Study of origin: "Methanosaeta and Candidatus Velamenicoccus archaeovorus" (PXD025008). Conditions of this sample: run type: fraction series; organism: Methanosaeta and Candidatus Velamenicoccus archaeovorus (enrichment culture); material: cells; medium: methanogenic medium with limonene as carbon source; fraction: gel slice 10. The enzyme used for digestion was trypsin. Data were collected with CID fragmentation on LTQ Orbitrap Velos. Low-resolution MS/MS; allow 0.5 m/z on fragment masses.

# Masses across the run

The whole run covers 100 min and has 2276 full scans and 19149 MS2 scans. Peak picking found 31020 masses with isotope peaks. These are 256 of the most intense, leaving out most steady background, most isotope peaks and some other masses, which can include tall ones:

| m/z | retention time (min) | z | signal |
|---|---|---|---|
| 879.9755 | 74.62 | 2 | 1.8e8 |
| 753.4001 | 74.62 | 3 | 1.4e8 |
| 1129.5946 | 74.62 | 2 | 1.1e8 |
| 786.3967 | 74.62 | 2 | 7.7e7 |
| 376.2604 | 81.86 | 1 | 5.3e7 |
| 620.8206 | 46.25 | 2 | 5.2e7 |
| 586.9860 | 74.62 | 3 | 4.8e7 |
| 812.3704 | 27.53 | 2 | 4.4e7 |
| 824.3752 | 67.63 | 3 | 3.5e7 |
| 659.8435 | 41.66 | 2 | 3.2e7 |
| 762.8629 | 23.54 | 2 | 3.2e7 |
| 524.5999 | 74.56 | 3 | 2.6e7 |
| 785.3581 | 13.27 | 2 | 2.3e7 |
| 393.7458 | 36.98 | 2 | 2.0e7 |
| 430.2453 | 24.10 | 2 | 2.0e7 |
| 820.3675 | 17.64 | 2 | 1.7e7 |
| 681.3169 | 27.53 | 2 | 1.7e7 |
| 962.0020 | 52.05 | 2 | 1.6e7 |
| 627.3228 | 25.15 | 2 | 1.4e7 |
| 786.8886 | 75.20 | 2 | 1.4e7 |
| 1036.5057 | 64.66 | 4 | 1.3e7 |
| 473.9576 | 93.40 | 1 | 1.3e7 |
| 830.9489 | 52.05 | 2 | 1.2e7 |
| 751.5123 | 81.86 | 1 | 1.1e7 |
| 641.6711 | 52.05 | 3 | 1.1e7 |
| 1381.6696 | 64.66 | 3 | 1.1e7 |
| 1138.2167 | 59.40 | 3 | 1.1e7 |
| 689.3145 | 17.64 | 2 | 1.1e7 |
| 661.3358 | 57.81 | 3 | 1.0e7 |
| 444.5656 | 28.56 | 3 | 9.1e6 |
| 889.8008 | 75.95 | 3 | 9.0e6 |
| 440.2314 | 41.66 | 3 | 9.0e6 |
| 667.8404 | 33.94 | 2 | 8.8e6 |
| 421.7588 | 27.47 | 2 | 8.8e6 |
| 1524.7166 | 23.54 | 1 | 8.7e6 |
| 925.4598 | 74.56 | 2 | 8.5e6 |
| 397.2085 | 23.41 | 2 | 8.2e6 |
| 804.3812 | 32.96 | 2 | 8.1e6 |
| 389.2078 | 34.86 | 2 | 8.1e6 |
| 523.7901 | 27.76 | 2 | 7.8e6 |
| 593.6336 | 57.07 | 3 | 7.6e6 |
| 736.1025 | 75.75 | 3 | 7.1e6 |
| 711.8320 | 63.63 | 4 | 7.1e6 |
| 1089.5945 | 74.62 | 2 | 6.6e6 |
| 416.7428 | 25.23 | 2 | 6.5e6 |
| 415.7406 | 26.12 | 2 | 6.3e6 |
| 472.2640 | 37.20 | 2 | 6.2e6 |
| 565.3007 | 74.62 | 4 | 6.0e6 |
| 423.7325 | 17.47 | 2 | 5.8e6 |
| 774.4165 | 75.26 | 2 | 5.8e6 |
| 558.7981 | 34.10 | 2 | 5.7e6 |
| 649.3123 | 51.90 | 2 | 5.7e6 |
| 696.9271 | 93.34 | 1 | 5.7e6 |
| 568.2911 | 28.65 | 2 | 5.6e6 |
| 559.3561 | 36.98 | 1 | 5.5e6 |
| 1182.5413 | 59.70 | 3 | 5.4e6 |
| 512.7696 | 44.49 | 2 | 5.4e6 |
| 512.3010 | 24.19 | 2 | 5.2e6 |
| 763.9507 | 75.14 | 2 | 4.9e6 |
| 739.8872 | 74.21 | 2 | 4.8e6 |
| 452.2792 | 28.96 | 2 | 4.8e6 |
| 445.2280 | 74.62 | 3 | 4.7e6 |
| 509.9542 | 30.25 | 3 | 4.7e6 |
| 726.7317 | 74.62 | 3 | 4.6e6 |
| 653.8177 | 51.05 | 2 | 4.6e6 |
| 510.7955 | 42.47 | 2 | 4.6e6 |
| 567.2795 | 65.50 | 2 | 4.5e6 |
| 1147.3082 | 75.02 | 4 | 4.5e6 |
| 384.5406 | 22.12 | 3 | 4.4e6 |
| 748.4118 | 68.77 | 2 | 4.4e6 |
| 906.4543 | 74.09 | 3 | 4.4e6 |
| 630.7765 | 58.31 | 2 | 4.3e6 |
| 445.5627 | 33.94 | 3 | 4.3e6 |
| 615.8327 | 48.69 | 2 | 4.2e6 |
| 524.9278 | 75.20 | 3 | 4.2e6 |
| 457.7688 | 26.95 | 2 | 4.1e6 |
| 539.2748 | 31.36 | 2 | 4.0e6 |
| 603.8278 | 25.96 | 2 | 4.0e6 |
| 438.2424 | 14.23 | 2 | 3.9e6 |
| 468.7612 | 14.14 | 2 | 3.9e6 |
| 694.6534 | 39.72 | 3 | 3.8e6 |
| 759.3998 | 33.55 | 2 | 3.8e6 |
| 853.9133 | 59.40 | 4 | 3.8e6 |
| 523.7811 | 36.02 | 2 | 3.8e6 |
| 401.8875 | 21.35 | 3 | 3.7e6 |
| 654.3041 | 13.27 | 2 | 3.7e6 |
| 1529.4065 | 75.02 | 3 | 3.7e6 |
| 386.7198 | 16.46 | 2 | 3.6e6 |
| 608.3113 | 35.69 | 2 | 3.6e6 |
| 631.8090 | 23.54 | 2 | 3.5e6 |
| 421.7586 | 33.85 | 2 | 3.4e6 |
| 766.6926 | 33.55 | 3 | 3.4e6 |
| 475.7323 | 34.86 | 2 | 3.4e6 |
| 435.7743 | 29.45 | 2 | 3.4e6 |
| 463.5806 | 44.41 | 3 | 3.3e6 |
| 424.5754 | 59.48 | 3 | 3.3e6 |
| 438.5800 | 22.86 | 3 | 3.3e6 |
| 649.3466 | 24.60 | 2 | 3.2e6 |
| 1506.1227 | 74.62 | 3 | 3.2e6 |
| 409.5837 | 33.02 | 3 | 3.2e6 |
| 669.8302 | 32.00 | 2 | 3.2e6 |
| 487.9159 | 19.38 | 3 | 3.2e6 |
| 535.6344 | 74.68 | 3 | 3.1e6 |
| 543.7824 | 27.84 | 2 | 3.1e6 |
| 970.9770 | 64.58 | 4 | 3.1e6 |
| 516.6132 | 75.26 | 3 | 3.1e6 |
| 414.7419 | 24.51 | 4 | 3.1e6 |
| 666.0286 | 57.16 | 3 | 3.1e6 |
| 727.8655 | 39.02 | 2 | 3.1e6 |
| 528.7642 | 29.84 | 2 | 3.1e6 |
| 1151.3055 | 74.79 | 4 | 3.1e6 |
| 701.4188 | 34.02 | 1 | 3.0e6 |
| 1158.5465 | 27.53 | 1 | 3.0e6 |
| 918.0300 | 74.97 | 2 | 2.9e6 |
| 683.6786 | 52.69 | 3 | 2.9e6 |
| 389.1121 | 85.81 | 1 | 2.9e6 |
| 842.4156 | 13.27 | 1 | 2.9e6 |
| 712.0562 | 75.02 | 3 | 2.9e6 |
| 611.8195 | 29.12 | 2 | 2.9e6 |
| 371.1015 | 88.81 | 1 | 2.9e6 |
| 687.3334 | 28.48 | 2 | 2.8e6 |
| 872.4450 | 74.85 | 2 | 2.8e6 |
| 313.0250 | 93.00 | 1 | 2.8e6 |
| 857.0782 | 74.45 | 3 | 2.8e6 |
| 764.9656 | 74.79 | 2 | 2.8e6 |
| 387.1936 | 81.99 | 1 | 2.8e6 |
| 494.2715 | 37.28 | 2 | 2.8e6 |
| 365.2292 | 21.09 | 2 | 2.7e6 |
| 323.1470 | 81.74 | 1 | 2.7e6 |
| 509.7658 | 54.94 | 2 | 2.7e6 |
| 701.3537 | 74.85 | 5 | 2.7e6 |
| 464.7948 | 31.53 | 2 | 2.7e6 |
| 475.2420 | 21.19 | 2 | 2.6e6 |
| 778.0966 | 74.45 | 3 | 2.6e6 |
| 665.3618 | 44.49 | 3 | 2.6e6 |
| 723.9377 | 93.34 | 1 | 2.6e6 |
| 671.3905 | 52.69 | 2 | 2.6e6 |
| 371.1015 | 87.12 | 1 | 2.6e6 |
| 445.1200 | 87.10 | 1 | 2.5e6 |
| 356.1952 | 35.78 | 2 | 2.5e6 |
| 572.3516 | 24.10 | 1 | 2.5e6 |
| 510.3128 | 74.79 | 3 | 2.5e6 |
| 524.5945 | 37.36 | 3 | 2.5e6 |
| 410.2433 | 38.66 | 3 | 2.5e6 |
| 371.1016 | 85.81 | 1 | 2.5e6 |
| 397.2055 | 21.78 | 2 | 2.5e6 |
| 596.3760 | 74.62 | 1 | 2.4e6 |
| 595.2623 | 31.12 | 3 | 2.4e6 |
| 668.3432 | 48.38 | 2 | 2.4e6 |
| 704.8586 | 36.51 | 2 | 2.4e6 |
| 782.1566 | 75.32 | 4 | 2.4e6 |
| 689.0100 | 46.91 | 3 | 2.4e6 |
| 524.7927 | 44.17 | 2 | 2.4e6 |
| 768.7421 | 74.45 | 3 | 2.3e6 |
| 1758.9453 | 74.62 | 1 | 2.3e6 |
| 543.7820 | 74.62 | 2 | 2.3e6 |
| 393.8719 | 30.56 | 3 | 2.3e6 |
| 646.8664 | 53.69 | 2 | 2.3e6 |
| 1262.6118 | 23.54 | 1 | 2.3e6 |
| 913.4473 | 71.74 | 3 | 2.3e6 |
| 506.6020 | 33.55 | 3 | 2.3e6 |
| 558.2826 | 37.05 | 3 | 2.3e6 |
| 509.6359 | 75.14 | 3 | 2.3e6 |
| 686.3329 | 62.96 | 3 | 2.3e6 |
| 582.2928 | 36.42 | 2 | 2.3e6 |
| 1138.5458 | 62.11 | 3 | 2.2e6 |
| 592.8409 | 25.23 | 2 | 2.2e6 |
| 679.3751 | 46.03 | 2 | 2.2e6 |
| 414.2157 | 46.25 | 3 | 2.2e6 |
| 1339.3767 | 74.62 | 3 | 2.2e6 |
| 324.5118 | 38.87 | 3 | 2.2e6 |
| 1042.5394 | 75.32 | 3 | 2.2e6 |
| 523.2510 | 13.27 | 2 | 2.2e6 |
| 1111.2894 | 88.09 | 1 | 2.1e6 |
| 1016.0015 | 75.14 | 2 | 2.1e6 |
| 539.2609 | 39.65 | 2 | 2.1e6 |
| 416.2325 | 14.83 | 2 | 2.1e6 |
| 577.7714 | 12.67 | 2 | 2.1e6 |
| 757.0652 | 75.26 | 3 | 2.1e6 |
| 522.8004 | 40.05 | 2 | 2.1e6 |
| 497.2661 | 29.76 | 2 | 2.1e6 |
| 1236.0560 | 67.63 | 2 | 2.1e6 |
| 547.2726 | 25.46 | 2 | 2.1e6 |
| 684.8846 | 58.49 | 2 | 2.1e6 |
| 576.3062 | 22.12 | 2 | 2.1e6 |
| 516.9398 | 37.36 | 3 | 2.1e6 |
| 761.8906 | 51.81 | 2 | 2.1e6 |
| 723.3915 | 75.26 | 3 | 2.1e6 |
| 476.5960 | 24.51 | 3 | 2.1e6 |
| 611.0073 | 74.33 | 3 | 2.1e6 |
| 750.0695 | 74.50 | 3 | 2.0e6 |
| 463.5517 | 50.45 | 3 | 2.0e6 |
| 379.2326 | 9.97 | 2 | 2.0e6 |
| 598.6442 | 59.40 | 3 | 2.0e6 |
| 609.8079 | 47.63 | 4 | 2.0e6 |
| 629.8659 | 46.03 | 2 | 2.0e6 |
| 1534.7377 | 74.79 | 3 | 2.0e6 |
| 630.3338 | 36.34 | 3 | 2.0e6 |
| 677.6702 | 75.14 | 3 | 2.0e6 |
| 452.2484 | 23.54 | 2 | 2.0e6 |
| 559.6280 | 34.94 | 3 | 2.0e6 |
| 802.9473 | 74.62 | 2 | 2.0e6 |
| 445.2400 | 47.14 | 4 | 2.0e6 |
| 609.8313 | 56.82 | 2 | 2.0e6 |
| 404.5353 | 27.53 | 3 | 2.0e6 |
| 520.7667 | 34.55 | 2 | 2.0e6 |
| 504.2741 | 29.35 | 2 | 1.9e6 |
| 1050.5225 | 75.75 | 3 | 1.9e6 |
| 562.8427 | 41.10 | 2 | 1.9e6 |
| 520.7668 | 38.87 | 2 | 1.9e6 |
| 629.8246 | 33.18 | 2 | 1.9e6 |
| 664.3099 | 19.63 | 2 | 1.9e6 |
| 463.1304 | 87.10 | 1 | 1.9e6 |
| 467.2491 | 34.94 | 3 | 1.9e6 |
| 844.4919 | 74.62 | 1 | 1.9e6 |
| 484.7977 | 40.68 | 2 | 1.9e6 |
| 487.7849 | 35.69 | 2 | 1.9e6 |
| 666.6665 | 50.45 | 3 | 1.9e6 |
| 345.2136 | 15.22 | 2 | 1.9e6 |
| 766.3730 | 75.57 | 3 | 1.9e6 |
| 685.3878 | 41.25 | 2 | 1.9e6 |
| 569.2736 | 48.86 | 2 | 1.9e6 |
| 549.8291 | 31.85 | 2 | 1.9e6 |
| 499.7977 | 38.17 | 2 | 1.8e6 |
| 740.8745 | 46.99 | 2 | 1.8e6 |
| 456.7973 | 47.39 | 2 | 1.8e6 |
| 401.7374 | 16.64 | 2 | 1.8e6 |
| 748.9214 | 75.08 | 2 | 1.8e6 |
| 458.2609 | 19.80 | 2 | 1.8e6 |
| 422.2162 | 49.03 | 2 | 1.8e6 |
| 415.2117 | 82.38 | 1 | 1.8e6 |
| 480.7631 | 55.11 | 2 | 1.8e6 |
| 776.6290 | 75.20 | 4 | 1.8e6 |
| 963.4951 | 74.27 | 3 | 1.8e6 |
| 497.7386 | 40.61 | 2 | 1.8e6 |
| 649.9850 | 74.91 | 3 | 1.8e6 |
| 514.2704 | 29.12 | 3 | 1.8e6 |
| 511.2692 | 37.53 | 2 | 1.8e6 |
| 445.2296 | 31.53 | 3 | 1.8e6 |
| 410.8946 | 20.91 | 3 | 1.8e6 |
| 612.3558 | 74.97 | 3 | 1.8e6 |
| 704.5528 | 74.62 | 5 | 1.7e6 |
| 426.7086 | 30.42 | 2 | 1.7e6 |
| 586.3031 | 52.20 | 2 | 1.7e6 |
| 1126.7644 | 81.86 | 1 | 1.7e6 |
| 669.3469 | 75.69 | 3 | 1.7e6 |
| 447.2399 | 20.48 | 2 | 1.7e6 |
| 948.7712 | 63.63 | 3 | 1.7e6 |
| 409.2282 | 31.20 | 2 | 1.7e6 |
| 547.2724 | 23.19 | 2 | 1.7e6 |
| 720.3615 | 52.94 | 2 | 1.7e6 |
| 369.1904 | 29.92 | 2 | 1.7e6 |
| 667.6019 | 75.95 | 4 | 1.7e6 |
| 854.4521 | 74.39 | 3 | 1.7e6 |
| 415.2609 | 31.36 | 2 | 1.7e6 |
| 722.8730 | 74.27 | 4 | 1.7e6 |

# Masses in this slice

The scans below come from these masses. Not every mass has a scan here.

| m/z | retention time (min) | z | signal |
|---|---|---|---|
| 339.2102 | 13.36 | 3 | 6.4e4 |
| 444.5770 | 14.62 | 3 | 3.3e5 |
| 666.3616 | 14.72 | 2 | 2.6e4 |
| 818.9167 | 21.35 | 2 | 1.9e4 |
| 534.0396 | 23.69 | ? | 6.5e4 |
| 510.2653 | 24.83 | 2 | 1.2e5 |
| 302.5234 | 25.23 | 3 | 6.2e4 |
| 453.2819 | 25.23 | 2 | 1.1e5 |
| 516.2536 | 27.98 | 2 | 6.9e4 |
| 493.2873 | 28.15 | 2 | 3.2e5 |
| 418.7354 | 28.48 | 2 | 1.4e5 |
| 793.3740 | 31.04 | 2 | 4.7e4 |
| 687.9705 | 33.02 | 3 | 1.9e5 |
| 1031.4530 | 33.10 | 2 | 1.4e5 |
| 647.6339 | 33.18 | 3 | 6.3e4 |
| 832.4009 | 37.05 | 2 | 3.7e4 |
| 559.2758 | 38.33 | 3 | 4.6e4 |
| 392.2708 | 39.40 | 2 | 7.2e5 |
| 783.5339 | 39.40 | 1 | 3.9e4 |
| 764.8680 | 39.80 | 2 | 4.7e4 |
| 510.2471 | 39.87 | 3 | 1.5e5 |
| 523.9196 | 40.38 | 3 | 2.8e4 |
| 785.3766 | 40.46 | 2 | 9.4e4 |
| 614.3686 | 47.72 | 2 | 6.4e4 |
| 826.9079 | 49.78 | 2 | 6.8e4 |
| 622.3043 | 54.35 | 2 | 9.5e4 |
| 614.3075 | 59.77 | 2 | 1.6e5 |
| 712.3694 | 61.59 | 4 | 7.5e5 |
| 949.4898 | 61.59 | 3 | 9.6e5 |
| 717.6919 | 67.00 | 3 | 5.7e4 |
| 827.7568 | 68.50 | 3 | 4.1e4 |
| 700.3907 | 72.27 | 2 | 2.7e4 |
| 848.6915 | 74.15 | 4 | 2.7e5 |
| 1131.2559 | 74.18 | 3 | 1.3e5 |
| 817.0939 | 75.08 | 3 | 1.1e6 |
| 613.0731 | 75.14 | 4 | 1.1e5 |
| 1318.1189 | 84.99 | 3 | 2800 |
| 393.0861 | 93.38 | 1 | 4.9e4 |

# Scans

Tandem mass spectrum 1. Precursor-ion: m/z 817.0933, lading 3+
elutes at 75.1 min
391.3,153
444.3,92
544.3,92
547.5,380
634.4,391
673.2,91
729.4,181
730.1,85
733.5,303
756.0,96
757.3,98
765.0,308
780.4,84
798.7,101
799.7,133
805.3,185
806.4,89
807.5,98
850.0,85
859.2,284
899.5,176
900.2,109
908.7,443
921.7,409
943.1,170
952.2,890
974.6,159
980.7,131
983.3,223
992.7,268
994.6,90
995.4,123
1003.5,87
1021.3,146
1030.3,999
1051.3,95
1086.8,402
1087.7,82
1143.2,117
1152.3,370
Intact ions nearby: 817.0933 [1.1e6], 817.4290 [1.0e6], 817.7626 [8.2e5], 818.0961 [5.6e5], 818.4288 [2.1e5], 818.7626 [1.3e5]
Top hit: DSKIPETMNAISGLATSVSGVLMK
Est. probability: 0.99
Identified fragments: 1030.3 b21++; 952.2 b19++; 908.7 b18++; 921.7 y9; 1086.8 b22++; 634.4 y6; 547.5 y5; 1152.3 b23++; 765.0 b15++; 733.5 y7; 859.2 b17++; 992.7 y10; 729.4 b14++; 943.1 b19-H2O++; 974.6 y10-H2O; 391.3 y3; 1021.3 b21-H2O++; 980.7 b20++; 1143.2 b23-H2O++; 756.0 b15-H2O++; 1051.3 y21-H2O++; 444.3 b4; 673.2 b13++ or y14-H2O++; 1003.5 y20++

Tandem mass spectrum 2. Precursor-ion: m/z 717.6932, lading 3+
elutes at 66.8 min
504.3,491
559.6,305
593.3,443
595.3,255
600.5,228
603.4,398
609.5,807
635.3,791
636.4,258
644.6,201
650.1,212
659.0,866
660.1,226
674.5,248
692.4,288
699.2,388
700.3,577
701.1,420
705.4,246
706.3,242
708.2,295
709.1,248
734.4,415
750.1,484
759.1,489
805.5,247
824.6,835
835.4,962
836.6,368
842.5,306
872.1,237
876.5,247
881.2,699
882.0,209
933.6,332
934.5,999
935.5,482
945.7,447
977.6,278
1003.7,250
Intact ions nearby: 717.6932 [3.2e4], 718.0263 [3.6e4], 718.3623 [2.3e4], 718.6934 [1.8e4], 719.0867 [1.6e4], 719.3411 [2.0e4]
Top hit: NKGFQVAEEDVVTVMLEDK
Est. probability: 0.99
Identified fragments: 934.5 y8; 835.4 y7; 659.0 b12++; 824.6 b15++; 609.5 b11++; 635.3 y5; 881.2 b16++; 504.3 y4; 759.1 b14++; 935.5 y8 M+1; 945.7 b17++; 734.4 y6; 836.6 y7 M+1; 636.4 y5 M+1; 674.5 b6; 872.1 b16-H2O++; 600.5 b11-H2O++

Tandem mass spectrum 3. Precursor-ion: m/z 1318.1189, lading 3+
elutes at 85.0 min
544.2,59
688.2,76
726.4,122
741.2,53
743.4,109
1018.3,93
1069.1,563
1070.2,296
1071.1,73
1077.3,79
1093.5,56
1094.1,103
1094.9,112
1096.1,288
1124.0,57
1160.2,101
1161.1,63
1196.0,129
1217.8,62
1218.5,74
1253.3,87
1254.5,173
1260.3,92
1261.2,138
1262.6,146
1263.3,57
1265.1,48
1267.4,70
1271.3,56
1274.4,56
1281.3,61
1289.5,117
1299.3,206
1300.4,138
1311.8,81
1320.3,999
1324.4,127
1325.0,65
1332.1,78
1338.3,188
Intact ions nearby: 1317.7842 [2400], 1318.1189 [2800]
Top hit: no peptide assigned

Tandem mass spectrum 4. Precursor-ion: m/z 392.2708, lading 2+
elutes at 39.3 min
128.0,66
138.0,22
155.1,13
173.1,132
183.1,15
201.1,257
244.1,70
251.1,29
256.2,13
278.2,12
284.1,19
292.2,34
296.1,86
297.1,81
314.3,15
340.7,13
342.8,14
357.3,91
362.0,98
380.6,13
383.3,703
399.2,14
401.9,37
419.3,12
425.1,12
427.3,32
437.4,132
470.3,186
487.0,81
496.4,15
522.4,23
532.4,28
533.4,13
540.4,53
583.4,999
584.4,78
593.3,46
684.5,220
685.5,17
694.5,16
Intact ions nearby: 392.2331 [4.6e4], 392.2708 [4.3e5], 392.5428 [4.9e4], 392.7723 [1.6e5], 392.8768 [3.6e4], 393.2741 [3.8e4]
Top hit: VTLLLPK
Est. probability: 0.85
Identified fragments: 583.4 y5; 383.3 p-H2O++; 201.1 b2; 684.5 y6; 470.3 y4; 173.1 a2; 357.3 y3; 296.1 b3-H2O; 584.4 y5 M+1; 244.1 y2; 540.4 b5; 292.2 y5++; 427.3 b4; 522.4 b5-H2O; 685.5 y6 M+1

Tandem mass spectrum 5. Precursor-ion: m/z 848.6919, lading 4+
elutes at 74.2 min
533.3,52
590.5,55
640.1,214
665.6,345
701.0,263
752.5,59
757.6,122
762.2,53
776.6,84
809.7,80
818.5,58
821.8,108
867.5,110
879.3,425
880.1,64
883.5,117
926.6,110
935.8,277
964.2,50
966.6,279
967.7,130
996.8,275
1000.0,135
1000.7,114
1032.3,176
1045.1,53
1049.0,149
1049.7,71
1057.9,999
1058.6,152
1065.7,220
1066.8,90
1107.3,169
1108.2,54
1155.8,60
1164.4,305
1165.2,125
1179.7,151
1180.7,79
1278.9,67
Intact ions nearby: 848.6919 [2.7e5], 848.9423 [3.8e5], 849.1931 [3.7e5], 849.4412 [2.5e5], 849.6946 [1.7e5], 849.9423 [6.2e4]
Top hit: LPLAEEVDVVNVDELDQLAGQDGKVEINELK
Est. probability: 0.90
Identified fragments: 1057.9 y19++; 879.3 y16++; 665.6 y12++; 1164.4 y21++; 966.6 b9; 935.8 y17++; 996.8 b18++; 701.0 y13++; 1065.7 b10; 640.1 b12++; 1032.3 b19++; 1107.3 y20++; 1179.7 b11; 1000.0 y18++ or y27+++; 967.7 b9 M+1; 757.6 y14++; 926.6 y17-H2O++; 867.5 b8; 821.8 y15++; 1066.8 b10 M+1; 776.6 y21+++; 809.7 b15-H2O++ or y22+++; 1180.7 b11 M+1; 1278.9 b12; 752.5 b7; 818.5 b15++; 590.5 b11++

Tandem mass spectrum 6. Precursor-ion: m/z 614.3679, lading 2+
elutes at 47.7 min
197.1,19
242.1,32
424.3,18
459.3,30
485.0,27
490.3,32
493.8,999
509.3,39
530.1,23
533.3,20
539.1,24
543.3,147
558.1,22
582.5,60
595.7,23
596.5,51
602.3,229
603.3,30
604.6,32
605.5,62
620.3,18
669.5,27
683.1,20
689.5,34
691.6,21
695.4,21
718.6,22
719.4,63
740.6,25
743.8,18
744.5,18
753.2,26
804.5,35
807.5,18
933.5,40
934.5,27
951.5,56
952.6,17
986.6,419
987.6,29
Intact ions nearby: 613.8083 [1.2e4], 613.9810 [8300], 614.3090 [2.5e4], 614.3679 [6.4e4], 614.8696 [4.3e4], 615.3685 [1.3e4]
Top hit: AAVPGLVSSLSVK
Est. probability: 0.90
Identified fragments: 493.8 y10++; 986.6 y10; 602.3 y6-H2O; 543.3 y11++; 719.4 y7; 605.5 p-H2O++; 509.3 b6; 242.1 b3; 987.6 y10 M+1; 695.4 b8; 533.3 y5

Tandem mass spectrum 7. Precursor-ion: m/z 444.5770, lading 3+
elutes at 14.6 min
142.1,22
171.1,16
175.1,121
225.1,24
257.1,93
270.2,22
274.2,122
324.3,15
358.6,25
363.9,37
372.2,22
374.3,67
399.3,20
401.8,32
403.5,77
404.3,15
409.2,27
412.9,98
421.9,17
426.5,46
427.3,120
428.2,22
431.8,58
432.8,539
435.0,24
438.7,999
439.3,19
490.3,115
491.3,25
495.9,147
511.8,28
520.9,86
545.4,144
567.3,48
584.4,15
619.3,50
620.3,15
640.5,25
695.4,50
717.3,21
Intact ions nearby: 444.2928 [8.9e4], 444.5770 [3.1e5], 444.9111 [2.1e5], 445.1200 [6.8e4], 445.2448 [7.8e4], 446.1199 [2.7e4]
Top hit: ELVKDKESEVR
Est. probability: 0.99
Identified fragments: 438.7 p-H2O+++; 495.9 y8++; 545.4 y9++; 274.2 y2; 175.1 y1; 490.3 y4; 412.9 b7-H2O++; 257.1 y2-NH3; 520.9 b9-H2O++; 374.3 y6++; 431.8 y7++; 619.3 y5; 695.4 b6-H2O; 567.3 b5-H2O; 491.3 y4 M+1; 225.1 b2-H2O; 620.3 y5 M+1

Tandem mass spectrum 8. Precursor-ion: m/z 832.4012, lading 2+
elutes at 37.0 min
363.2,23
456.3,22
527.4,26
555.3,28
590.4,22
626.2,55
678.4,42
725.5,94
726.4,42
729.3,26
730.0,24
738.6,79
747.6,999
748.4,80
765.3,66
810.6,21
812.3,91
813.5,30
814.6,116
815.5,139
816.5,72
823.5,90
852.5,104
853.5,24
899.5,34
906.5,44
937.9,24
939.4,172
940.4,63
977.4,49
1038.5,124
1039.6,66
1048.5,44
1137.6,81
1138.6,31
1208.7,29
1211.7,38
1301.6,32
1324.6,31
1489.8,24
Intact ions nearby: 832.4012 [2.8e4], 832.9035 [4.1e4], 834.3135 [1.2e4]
Top hit: GIPSTAVVSSSDAEGMR
Est. probability: 0.99
Identified fragments: 747.6 y15++; 939.4 y9; 1038.5 y10; 852.5 y8; 725.5 b8; 812.3 b9; 823.5 p-H2O++; 1137.6 y11; 765.3 y7; 1039.6 y10 M+1; 940.4 y9 M+1; 726.4 b8 M+1; 678.4 y6; 899.5 b10; 1301.6 b14; 1138.6 y11 M+1; 1208.7 y12; 527.4 b6; 853.5 y8 M+1; 1489.8 b16; 363.2 y3; 456.3 b5

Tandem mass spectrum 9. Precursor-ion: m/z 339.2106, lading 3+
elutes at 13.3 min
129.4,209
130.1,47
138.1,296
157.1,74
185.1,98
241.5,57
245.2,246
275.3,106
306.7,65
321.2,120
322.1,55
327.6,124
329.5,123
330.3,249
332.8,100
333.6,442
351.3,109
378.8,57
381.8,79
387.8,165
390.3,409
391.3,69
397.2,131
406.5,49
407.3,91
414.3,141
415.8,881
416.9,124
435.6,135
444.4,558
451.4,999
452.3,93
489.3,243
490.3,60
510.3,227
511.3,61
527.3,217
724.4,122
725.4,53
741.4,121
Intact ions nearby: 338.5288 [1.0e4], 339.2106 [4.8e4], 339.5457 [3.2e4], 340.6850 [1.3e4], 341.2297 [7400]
Top hit: KIDGLVDKK
Est. probability: 0.99
Identified fragments: 444.4 y8++; 333.6 p-H2O+++; 390.3 y3; 138.1 y2++; 330.3 y6++; 245.2 y4++; 489.3 y4; 510.3 b5-NH3; 527.3 b5; 387.8 y7++; 414.3 b4; 435.6 b8++ or y8-H2O++; 397.2 b4-NH3; 724.4 b7-NH3; 741.4 b7; 275.3 y2; 391.3 y3 M+1; 511.3 b5-NH3 M+1; 490.3 y4 M+1; 378.8 y7-H2O++; 725.4 b7-NH3 M+1; 130.1 y1-NH3

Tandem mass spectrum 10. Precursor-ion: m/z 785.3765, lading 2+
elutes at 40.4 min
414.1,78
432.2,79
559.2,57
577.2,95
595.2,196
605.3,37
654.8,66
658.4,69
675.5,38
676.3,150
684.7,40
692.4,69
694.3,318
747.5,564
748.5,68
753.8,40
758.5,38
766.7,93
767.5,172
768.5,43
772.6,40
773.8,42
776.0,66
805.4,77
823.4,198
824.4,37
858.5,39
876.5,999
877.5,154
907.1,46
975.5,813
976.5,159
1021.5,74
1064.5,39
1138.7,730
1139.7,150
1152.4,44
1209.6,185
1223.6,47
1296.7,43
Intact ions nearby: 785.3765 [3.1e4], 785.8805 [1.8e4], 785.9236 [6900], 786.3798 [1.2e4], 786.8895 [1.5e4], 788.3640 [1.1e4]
Top hit: DASSAYVEPTMATVK
Est. probability: 0.99
Identified fragments: 876.5 y8; 975.5 y9; 1138.7 y10; 747.5 y7; 694.3 b7; 823.4 b8; 595.2 b6; 1209.6 y11; 976.5 y9 M+1; 877.5 y8 M+1; 676.3 b7-H2O; 1139.7 y10 M+1; 577.2 b6-H2O; 432.2 b5; 414.1 b5-H2O; 805.4 b8-H2O; 1021.5 b10; 692.4 y13++; 748.5 y7 M+1; 1223.6 b12; 1152.4 b11; 1296.7 y12; 858.5 y8-H2O; 824.4 b8 M+1; 605.3 y11++

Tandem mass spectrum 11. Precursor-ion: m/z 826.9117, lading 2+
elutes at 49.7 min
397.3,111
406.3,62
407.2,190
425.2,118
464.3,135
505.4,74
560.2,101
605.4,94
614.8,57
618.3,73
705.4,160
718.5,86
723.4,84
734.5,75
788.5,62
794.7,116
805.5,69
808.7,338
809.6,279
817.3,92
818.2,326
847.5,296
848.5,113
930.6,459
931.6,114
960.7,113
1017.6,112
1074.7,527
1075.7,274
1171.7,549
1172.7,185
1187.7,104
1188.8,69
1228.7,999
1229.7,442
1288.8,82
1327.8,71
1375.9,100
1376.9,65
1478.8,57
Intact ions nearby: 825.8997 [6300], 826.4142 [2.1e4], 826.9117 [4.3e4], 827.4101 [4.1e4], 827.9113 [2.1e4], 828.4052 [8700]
Top hit: GPGGGVGPGSPVEMLADR
Est. probability: 0.90
Identified fragments: 1228.7 y12; 1171.7 y11; 1074.7 y10; 930.6 y8; 1229.7 y12 M+1; 818.2 p-H2O++; 1075.7 y10 M+1; 407.2 b6-H2O; 1172.7 y11 M+1; 705.4 b10-H2O; 464.3 b7-H2O; 425.2 b6; 931.6 y8 M+1; 1017.6 y9; 397.3 a6; 605.4 y5; 723.4 b10; 734.5 y6; 618.3 b9-H2O; 1327.8 y13; 614.8 y12++; 1478.8 b17

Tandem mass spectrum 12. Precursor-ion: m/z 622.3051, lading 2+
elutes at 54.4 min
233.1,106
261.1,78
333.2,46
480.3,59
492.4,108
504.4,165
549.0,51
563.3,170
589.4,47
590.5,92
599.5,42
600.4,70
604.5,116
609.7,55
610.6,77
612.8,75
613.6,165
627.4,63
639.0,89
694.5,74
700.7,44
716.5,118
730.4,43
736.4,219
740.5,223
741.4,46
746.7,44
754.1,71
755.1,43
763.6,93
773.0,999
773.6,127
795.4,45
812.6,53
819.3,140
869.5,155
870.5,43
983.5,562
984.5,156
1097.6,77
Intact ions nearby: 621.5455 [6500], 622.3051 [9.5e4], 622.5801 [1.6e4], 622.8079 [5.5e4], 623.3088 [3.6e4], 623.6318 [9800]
Top hit: FLNEIFM(ox)GEK
Est. probability: 0.99
Identified fragments: 983.5 y8; 740.5 y6; 504.4 b4; 613.6 p-H2O++; 984.5 y8 M+1; 869.5 y7; 492.4 y8++; 261.1 b2; 1097.6 b9; 600.4 b5-NH3; 627.4 y5; 480.3 y4; 549.0 y9++; 589.4 a5; 741.4 y6 M+1; 333.2 y3; 870.5 y7 M+1; 599.5 b5-H2O

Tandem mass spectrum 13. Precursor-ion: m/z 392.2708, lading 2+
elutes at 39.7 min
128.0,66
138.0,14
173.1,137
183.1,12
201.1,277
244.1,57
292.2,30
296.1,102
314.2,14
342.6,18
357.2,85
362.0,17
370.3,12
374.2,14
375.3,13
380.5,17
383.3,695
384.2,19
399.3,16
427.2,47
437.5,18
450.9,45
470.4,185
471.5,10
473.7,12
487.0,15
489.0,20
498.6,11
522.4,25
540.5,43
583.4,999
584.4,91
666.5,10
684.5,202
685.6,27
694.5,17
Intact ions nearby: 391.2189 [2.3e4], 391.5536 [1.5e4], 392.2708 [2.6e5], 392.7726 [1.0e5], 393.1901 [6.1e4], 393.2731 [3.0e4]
Same precursor as scan 4 and at about the same time. Recurring here: that scan's b4, b5, y2, y3, y4, y5, y5++ and y6.
Top hit: VTLLLPK
Est. probability: 0.90
Identified fragments: 583.4 y5; 383.3 p-H2O++; 201.1 b2; 684.5 y6; 470.4 y4; 173.1 a2; 296.1 b3-H2O; 584.4 y5 M+1; 357.2 y3; 244.1 y2; 427.2 b4; 540.5 b5; 292.2 y5++; 685.6 y6 M+1; 522.4 b5-H2O; 471.5 y4 M+1

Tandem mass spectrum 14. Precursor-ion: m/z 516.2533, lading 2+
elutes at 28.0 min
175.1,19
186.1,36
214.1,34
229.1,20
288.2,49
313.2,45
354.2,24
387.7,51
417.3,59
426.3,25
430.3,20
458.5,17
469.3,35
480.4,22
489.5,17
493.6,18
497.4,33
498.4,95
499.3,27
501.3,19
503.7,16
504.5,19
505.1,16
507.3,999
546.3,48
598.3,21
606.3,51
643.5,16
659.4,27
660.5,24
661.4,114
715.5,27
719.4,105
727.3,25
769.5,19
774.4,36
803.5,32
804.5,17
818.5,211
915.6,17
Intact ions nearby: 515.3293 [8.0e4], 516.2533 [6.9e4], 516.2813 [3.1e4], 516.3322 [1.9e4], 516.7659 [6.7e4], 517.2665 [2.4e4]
Top hit: QEIDEELR
Est. probability: 0.98
Identified fragments: 507.3 p-H2O++; 661.4 y5; 417.3 y3; 387.7 y6++; 288.2 y2; 546.3 y4; 774.4 y6; 469.3 b4-NH3; 727.3 b6-NH3; 354.2 b3-NH3; 598.3 b5-NH3

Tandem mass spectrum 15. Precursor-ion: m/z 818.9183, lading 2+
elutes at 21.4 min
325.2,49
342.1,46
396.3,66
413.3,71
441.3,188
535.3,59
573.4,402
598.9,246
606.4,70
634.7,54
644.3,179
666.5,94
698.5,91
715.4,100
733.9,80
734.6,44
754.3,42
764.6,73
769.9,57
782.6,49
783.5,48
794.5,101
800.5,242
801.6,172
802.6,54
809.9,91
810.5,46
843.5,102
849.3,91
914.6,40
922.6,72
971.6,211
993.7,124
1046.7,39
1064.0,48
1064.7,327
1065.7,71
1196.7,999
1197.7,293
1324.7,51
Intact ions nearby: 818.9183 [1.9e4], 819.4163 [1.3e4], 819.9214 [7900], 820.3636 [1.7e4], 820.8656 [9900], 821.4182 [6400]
Top hit: AVAAGAPGAGAGAAAPAEEK
Est. probability: 0.99
Identified fragments: 1196.7 y14; 573.4 y5; 1064.7 b15; 1197.7 y14 M+1; 598.9 y14++; 971.6 y11; 441.3 b6; 644.3 y6; 993.7 b14; 843.5 y9; 794.5 b11; 715.4 y7; 666.5 b9; 698.5 y17++; 809.9 p-H2O++; 733.9 y18++; 922.6 b13; 1065.7 b15 M+1; 413.3 a6; 634.7 y15++; 1324.7 y16; 914.6 y10; 1046.7 b15-H2O

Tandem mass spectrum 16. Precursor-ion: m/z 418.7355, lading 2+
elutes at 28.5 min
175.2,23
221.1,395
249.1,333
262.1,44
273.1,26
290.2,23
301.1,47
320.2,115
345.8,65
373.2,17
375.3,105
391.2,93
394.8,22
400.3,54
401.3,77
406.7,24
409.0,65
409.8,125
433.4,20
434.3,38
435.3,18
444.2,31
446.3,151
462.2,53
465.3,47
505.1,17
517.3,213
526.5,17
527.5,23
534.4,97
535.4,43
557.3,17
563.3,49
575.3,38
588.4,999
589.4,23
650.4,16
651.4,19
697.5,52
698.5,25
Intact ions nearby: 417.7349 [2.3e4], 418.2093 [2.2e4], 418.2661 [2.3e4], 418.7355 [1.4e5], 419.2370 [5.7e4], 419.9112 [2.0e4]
Top hit: TFAAALSR
Est. probability: 0.99
Identified fragments: 588.4 y6; 221.1 a2; 249.1 b2; 517.3 y5; 446.3 y4; 409.8 p-H2O++; 320.2 b3; 375.3 y3; 391.2 b4; 462.2 b5; 262.1 y2; 575.3 b6; 444.2 b5-H2O; 175.2 y1; 589.4 y6 M+1; 557.3 b6-H2O; 373.2 b4-H2O

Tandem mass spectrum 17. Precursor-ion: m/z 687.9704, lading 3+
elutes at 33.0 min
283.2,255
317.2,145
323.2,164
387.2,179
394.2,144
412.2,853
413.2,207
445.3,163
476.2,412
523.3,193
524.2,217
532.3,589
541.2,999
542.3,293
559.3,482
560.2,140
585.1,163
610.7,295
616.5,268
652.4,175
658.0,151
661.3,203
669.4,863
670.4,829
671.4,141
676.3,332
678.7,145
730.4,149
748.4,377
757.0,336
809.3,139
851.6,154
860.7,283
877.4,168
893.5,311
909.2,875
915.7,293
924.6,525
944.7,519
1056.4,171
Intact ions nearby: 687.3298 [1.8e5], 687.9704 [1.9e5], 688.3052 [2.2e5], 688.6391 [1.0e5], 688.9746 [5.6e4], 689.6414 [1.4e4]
Top hit: TIQSGENYYEESESQAAR
Est. probability: 0.99
Identified fragments: 909.2 b16++; 412.2 b4-H2O; 532.3 y5; 924.6 y16++; 944.7 b17++; 748.4 y7; 757.0 b13-H2O++; 893.5 b8; 860.7 y15++; 616.5 b6; 661.3 y6; 1056.4 b9; 877.4 y8; 445.3 y4; 851.6 y15-H2O++; 658.0 b11++ or y11-H2O++; 730.4 b7; 317.2 y3; 809.3 b14++

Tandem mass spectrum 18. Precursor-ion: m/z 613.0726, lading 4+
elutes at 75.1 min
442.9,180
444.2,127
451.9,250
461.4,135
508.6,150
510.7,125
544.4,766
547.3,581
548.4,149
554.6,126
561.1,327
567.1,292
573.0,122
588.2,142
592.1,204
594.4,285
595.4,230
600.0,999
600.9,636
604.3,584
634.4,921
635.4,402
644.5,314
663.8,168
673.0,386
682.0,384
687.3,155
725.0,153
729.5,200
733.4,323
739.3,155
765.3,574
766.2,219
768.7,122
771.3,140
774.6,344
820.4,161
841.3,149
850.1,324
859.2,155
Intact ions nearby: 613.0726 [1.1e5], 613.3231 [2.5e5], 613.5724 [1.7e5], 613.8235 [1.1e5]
Same neutral mass as scan 1, in a different charge state and at about the same time. The peaks in common include scan 1's b4, b14++, b17++, y5, y6 and y7.
Top hit: DSKIPETMNAISGLATSVSGVLMK
Est. probability: 0.99
Identified fragments: 634.4 y6; 544.4 b10++; 547.3 y5; 635.4 y6 M+1; 673.0 b13++; 682.0 y14++; 774.6 y16++; 733.4 y7; 644.5 b12++; 451.9 b8++; 729.5 b14++; 820.4 y8; 859.2 b17++; 548.4 y5 M+1; 771.3 b7; 461.4 y9++; 444.2 b4

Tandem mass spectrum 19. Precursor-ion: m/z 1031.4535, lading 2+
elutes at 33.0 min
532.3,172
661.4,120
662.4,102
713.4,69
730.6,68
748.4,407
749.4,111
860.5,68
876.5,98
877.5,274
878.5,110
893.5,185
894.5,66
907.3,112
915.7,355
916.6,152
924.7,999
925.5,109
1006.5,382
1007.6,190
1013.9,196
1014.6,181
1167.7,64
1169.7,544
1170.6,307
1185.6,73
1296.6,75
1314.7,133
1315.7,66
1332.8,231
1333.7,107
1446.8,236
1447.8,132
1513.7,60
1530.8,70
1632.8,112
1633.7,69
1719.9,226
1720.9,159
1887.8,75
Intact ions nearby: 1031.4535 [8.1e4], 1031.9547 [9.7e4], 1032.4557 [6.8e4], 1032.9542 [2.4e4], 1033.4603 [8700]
The same neutral mass as scan 17, in a different charge state and at about the same time. Shared peaks include that scan's b8, y5, y6, y7, y8 and y16++.
Top hit: TIQSGENYYEESESQAAR
Est. probability: 0.99
Identified fragments: 924.7 y16++; 1169.7 y10; 748.4 y7; 1006.5 y9; 915.7 y16-H2O++; 1170.6 y10 M+1; 877.5 y8; 1446.8 y12; 1332.8 y11; 1719.9 y15; 1007.6 y9 M+1; 893.5 b8; 532.3 y5; 1720.9 y15 M+1; 1314.7 b11; 1447.8 y12 M+1; 661.4 y6; 1632.8 y14; 749.4 y7 M+1; 878.5 y8 M+1; 1333.7 y11 M+1; 876.5 b8-NH3; 1887.8 b17; 1296.6 b11-H2O; 1185.6 b10; 1530.8 b13; 1633.7 y14 M+1; 713.4 b7-NH3; 894.5 b8 M+1; 1167.7 b10-H2O; 1513.7 b13-NH3

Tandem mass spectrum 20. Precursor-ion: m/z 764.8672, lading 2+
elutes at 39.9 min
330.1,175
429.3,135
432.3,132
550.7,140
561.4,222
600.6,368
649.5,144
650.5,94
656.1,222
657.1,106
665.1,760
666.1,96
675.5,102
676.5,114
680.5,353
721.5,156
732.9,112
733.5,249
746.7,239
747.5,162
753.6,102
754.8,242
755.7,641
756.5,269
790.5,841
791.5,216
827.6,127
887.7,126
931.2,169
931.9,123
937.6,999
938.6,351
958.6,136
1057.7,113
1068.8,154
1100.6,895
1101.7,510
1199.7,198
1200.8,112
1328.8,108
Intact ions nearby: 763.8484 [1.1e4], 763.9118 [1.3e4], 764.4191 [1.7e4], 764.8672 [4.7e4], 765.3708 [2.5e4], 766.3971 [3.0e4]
Top hit: SIEVYFGGDEKER
Est. probability: 0.99
Identified fragments: 937.6 y8; 1100.6 y9; 790.5 y7; 665.1 y11++; 755.7 p-H2O++; 1101.7 y9 M+1; 600.6 y10++; 938.6 y8 M+1; 733.5 y6; 656.1 y11-H2O++; 561.4 y4; 791.5 y7 M+1; 1199.7 y10; 721.5 y12++ or b6-H2O; 429.3 b4; 432.3 y3; 676.5 y5; 1200.8 y10 M+1; 1328.8 y11

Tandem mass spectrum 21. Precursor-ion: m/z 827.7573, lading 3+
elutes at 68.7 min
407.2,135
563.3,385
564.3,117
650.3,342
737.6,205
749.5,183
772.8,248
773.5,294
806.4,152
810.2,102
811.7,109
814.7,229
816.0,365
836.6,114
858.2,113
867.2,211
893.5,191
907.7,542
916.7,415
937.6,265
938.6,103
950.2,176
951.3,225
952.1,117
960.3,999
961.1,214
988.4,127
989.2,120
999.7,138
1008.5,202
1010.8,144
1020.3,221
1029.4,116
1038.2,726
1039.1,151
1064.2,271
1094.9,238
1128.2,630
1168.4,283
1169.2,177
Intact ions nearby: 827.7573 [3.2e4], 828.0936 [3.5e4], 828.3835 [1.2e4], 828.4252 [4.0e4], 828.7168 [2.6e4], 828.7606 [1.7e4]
Top hit: DSKIPETM(ox)NAISGLATSVSGVLM(ox)K
Est. probability: 0.90
Identified fragments: 960.3 b19++; 1038.2 b21++; 907.7 b18-H2O++; 916.7 b18++; 563.3 y5; 650.3 y6; 1168.4 b23++; 937.6 y9; 772.8 b15++; 1094.9 b22++; 814.7 b16-H2O++; 867.2 b17++; 737.6 b14++; 1008.5 y10; 749.5 y7; 407.2 y3; 988.4 b20++; 564.3 y5 M+1; 836.6 y8; 858.2 b17-H2O++; 938.6 y9 M+1

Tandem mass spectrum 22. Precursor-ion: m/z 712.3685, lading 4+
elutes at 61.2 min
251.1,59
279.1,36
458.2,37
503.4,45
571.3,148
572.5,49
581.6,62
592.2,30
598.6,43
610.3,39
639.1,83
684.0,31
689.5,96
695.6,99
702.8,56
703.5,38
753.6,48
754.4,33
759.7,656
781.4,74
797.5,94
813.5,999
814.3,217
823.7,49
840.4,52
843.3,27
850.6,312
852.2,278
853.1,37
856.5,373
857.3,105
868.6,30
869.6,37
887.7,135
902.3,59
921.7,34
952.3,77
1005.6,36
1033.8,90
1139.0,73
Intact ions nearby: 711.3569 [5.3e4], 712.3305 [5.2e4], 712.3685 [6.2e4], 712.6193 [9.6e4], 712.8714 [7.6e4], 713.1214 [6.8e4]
Top hit: AADAEIPIYEAGQQIDRPYTEIGVVK
Est. probability: 0.99
Identified fragments: 759.7 y13++ or y20+++; 852.2 y15++; 571.3 b6; 887.7 y16++; 695.6 y12++; 689.5 y18+++; 797.5 y21+++; 1033.8 y18++; 639.1 y11++; 952.3 y17++; 781.4 b8; 581.6 y10++; 902.3 y24+++; 572.5 b6 M+1; 823.7 y14++; 503.4 y9++; 458.2 b5; 1005.6 y9; 921.7 b17++

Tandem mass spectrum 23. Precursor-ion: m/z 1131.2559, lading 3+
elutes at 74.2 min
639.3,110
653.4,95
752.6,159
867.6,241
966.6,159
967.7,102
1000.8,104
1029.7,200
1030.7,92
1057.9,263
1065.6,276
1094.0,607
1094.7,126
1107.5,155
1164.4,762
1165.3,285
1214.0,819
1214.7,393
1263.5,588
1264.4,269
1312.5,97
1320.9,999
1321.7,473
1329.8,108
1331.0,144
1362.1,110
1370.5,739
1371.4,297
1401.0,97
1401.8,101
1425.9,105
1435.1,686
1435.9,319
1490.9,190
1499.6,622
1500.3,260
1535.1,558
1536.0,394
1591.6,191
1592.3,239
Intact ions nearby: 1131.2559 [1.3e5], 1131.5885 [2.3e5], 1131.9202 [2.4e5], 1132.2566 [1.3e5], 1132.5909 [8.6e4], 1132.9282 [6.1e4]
Same neutral mass as scan 5, in a different charge state and at about the same time. The peaks in common include scan 5's b7, b8, b9, b10, y19++, y20++ and y21++.
Top hit: LPLAEEVDVVNVDELDQLAGQDGKVEINELK
Est. probability: 0.90
Identified fragments: 1320.9 y24++; 1214.0 y22++; 1164.4 y21++; 1370.5 y25++; 1435.1 y26++; 1499.6 y27++; 1094.0 y30+++; 1263.5 y23++; 1535.1 y28++; 1065.6 b10; 1057.9 y19++; 867.6 b8; 1029.7 y9; 1591.6 y29++; 966.6 b9; 752.6 b7; 1107.5 y20++; 1329.8 y12; 1425.9 y26-H2O++; 967.7 b9 M+1; 1401.8 y13 M+1; 1401.0 y13; 653.4 b6; 1030.7 y9 M+1

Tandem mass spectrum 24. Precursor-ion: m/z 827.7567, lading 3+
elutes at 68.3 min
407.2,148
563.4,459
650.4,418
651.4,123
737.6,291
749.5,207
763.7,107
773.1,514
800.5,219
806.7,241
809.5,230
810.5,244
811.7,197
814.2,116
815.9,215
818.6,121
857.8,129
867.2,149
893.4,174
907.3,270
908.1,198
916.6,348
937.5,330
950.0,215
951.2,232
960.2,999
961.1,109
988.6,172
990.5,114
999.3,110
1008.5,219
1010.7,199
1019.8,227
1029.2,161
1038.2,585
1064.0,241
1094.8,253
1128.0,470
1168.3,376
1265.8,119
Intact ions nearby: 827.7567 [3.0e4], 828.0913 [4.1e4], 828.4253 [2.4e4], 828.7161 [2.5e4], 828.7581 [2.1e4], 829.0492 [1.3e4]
Same precursor as scan 21 and at about the same time. Shared peaks include that scan's b22++, b23++, y3, y5, y6, y7, y9 and y10.
Top hit: DSKIPETM(ox)NAISGLATSVSGVLM(ox)K
Est. probability: 0.90
Identified fragments: 960.2 b19++; 1038.2 b21++; 773.1 b15++; 563.4 y5; 650.4 y6; 1168.3 b23++; 916.6 b18++; 937.5 y9; 737.6 b14++; 1094.8 b22++; 951.2 b19-H2O++; 1019.8 y20++; 1008.5 y10; 749.5 y7; 1010.7 y20-H2O++; 988.6 b20++; 1029.2 b21-H2O++; 867.2 b17++; 407.2 y3; 651.4 y6 M+1; 1265.8 y13; 990.5 y10-H2O

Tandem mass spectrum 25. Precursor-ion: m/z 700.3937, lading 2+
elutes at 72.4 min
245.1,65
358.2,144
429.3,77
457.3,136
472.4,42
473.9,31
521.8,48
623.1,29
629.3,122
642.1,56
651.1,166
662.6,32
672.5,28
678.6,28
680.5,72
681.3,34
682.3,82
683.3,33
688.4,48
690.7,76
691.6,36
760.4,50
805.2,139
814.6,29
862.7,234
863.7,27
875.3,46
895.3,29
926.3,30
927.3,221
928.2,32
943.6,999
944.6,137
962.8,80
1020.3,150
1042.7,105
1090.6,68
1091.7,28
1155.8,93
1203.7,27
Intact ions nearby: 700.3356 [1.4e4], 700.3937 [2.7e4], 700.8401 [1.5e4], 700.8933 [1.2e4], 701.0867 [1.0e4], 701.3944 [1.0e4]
Top hit: MLIVPAIDIMAGR
Est. probability: 0.90
Identified fragments: 943.6 y9; 358.2 b3; 944.6 y9 M+1; 457.3 b4; 1042.7 y10; 1155.8 y11; 429.3 a4; 245.1 b2; 521.8 y10++; 472.4 y9++; 662.6 y6

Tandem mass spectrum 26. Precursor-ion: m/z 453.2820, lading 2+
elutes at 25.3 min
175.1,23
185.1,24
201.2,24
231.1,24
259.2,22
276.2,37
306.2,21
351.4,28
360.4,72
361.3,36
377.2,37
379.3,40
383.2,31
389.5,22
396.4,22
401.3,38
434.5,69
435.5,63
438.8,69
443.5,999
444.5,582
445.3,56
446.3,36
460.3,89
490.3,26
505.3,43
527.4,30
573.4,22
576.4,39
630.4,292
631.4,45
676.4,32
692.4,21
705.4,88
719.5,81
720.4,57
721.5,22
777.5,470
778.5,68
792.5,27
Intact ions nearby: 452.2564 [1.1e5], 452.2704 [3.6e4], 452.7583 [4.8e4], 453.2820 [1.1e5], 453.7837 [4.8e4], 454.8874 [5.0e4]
Top hit: KFGIVVSR
Est. probability: 0.98
Identified fragments: 777.5 y7; 630.4 y6; 460.3 y4; 778.5 y7 M+1; 631.4 y6 M+1; 276.2 b2; 446.3 b4; 527.4 b5-H2O; 175.1 y1; 259.2 b2-NH3; 573.4 y5

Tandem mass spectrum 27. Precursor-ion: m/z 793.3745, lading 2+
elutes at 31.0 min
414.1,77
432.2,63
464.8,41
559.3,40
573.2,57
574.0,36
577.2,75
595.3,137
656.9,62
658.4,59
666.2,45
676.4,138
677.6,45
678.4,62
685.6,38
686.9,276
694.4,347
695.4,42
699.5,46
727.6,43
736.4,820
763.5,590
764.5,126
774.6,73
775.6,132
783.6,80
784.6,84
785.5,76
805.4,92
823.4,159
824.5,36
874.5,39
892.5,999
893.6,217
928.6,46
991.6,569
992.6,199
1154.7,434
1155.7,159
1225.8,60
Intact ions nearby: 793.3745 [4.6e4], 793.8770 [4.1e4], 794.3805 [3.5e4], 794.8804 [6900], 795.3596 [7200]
Compared with scan 10, this peptide measures about 16.00 Da heavier. Shared peaks include that scan's b5, b6, b7 and b8. Shifted by that mass: that scan's y7 to 763.5, y8 to 892.5, y9 to 991.6, y10 to 1154.7, y11 to 1225.8.
Top hit: DASSAYVEPTM(ox)ATVK
Est. probability: 0.99
Identified fragments: 892.5 y8; 763.5 y7; 991.6 y9; 1154.7 y10; 694.4 b7; 893.6 y8 M+1; 992.6 y9 M+1; 1155.7 y10 M+1; 823.4 b8; 676.4 b7-H2O; 595.3 b6; 764.5 y7 M+1; 805.4 b8-H2O; 784.6 p-H2O++; 414.1 b5-H2O; 577.2 b6-H2O; 432.2 b5; 656.9 y12++; 1225.8 y11; 695.4 b7 M+1; 874.5 y8-H2O; 824.5 b8 M+1

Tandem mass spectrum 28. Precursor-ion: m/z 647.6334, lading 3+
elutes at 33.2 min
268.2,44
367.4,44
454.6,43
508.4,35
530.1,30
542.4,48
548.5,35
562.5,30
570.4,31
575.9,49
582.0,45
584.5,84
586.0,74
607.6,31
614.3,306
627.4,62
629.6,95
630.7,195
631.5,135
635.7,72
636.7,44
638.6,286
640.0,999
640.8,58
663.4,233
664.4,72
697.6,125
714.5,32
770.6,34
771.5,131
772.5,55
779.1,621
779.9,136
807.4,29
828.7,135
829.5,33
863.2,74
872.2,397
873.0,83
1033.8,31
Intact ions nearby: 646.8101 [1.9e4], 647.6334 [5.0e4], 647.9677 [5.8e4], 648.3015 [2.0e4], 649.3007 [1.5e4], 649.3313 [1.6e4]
Top hit: TPSVYDPSWHGSGPSNPR
Est. probability: 0.99
Identified fragments: 640.0 y12++; 779.1 y14++; 872.2 y16++; 614.3 b11++ or y17+++; 663.4 b6; 828.7 y15++; 771.5 y8; 697.6 y13++; 586.0 b10++; 664.4 b6 M+1; 627.4 y6; 772.5 y8 M+1; 268.2 b3-H2O; 367.4 b4-H2O; 508.4 b9-H2O++; 548.5 b5; 714.5 y7; 570.4 y5

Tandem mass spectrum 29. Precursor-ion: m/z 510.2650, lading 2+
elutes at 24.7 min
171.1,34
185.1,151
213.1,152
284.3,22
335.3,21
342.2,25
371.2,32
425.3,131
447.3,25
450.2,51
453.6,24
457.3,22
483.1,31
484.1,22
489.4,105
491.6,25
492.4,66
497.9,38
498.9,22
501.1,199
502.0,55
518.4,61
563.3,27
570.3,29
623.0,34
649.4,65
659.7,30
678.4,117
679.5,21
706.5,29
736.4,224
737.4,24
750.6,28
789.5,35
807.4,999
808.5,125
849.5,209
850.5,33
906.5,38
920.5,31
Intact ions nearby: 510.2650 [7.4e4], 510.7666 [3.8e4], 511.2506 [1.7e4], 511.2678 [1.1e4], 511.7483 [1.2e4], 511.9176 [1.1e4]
Top hit: LVEDIDSTK
Est. probability: 0.99
Identified fragments: 807.4 y7; 501.1 p-H2O++; 213.1 b2; 185.1 a2; 808.5 y7 M+1; 678.4 y6; 450.2 y4; 906.5 y8; 789.5 y7-H2O; 570.3 b5; 563.3 y5; 342.2 b3; 457.3 b4; 679.5 y6 M+1; 335.3 y3

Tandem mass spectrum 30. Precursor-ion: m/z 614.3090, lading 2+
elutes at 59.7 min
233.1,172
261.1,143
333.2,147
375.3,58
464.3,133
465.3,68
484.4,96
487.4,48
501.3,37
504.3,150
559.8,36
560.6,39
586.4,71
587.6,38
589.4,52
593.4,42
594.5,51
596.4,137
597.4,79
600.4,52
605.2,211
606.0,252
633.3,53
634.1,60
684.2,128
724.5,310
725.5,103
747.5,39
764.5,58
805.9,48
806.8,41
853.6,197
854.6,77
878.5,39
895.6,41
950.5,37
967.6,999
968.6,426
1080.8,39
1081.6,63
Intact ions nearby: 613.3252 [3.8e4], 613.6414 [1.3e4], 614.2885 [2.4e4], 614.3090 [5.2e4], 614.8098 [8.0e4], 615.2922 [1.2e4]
Compared with scan 12, the neutral mass is about 15.99 Da lighter. Recurring here: that scan's b2, b4 and y3. Shifted by that mass: scan 12's b9 to 1081.6, y4 to 464.3, y6 to 724.5, y7 to 853.6, y8 to 967.6.
Top hit: FLNEIFMGEK
Est. probability: 0.99
Identified fragments: 967.6 y8; 968.6 y8 M+1; 724.5 y6; 605.2 p-H2O++; 853.6 y7; 233.1 a2; 504.3 b4; 333.2 y3; 261.1 b2; 464.3 y4; 725.5 y6 M+1; 484.4 y8++; 854.6 y7 M+1; 1081.6 b9; 375.3 b3; 764.5 b6; 600.4 b5-NH3; 589.4 a5; 487.4 b4-NH3; 593.4 y5-H2O; 895.6 b7; 1080.8 y9; 747.5 b6-NH3; 878.5 b7-NH3; 950.5 y8-NH3

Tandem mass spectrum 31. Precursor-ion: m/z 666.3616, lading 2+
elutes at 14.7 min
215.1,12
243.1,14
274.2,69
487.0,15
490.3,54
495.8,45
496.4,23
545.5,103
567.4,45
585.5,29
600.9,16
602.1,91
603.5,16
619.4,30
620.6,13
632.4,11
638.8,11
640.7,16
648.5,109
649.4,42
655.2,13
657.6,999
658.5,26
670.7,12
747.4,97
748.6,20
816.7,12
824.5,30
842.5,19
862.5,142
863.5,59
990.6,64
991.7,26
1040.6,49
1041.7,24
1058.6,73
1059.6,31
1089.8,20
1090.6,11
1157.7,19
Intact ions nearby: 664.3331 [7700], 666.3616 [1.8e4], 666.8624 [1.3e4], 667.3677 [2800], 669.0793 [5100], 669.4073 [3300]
Same neutral mass as scan 7, at another charge and at about the same time. The peaks in common include scan 7's y2, y4, y5, y8++ and y9++.
Top hit: ELVKDKESEVR
Est. probability: 0.99
Identified fragments: 657.6 p-H2O++; 862.5 y7; 545.5 y9++; 747.4 y6; 602.1 y10++; 1058.6 b9; 274.2 y2; 990.6 y8; 863.5 y7 M+1; 490.3 y4; 1040.6 b9-H2O; 567.4 b5-H2O; 495.8 y8++; 1059.6 b9 M+1; 824.5 b7-H2O; 619.4 y5; 585.5 b5; 991.7 y8 M+1; 748.6 y6 M+1; 1089.8 y9; 1157.7 b10; 620.6 y5 M+1; 1090.6 y9 M+1

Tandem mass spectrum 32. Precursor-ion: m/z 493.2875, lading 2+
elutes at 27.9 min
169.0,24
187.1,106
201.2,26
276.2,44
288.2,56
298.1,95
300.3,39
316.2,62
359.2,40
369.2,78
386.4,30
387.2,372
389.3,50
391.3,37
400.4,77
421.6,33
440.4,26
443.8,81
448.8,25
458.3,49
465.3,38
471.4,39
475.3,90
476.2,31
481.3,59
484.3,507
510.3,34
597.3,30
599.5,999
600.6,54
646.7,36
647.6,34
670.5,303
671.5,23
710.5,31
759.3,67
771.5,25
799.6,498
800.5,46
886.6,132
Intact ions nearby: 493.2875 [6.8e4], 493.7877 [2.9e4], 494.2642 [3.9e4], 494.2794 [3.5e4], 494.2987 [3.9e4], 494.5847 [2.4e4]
Top hit: LLEQDVLR
Est. probability: 0.50
Close rivals: PQGKVSLEK - 0.10
More than one sequence is compatible with the scan.
Identified fragments for the leading candidate: 599.5 b5; 484.3 p-H2O++; 387.2 y3; 369.2 y3-H2O; 759.3 y6; 288.2 y2; 600.6 b5 M+1

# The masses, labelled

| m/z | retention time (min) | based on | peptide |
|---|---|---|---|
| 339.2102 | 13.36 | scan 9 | KIDGLVDKK |
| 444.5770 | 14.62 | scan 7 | ELVKDKESEVR |
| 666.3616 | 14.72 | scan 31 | ELVKDKESEVR |
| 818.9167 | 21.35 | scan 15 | AVAAGAPGAGAGAAAPAEEK |
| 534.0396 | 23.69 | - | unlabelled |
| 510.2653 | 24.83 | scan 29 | LVEDIDSTK |
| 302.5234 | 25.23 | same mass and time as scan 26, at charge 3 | KFGIVVSR |
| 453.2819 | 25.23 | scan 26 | KFGIVVSR |
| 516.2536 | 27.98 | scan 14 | QEIDEELR |
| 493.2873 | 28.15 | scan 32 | LLEQDVLR (only a guess) |
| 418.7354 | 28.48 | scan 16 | TFAAALSR |
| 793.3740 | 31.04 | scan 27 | DASSAYVEPTM(ox)ATVK |
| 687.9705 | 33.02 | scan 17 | TIQSGENYYEESESQAAR |
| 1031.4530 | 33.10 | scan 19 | TIQSGENYYEESESQAAR |
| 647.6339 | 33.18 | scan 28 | TPSVYDPSWHGSGPSNPR |
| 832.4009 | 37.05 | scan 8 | GIPSTAVVSSSDAEGMR |
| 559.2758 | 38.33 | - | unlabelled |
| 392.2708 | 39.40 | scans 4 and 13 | VTLLLPK |
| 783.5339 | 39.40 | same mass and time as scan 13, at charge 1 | VTLLLPK |
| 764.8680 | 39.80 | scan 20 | SIEVYFGGDEKER |
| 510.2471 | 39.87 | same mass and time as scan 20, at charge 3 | SIEVYFGGDEKER |
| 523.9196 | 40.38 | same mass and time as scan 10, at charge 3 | DASSAYVEPTMATVK |
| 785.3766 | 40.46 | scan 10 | DASSAYVEPTMATVK |
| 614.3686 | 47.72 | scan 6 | AAVPGLVSSLSVK |
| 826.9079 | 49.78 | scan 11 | GPGGGVGPGSPVEMLADR |
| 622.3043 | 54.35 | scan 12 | FLNEIFM(ox)GEK |
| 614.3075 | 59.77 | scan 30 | FLNEIFMGEK |
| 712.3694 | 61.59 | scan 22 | AADAEIPIYEAGQQIDRPYTEIGVVK |
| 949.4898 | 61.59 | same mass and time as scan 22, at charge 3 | AADAEIPIYEAGQQIDRPYTEIGVVK |
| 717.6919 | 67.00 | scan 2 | NKGFQVAEEDVVTVMLEDK |
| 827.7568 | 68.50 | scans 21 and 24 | DSKIPETM(ox)NAISGLATSVSGVLM(ox)K |
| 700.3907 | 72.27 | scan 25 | MLIVPAIDIMAGR |
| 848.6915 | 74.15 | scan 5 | LPLAEEVDVVNVDELDQLAGQDGKVEINELK |
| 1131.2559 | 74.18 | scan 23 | LPLAEEVDVVNVDELDQLAGQDGKVEINELK |
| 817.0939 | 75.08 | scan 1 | DSKIPETMNAISGLATSVSGVLMK |
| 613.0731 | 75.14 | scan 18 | DSKIPETMNAISGLATSVSGVLMK |
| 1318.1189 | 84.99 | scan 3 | unlabelled |
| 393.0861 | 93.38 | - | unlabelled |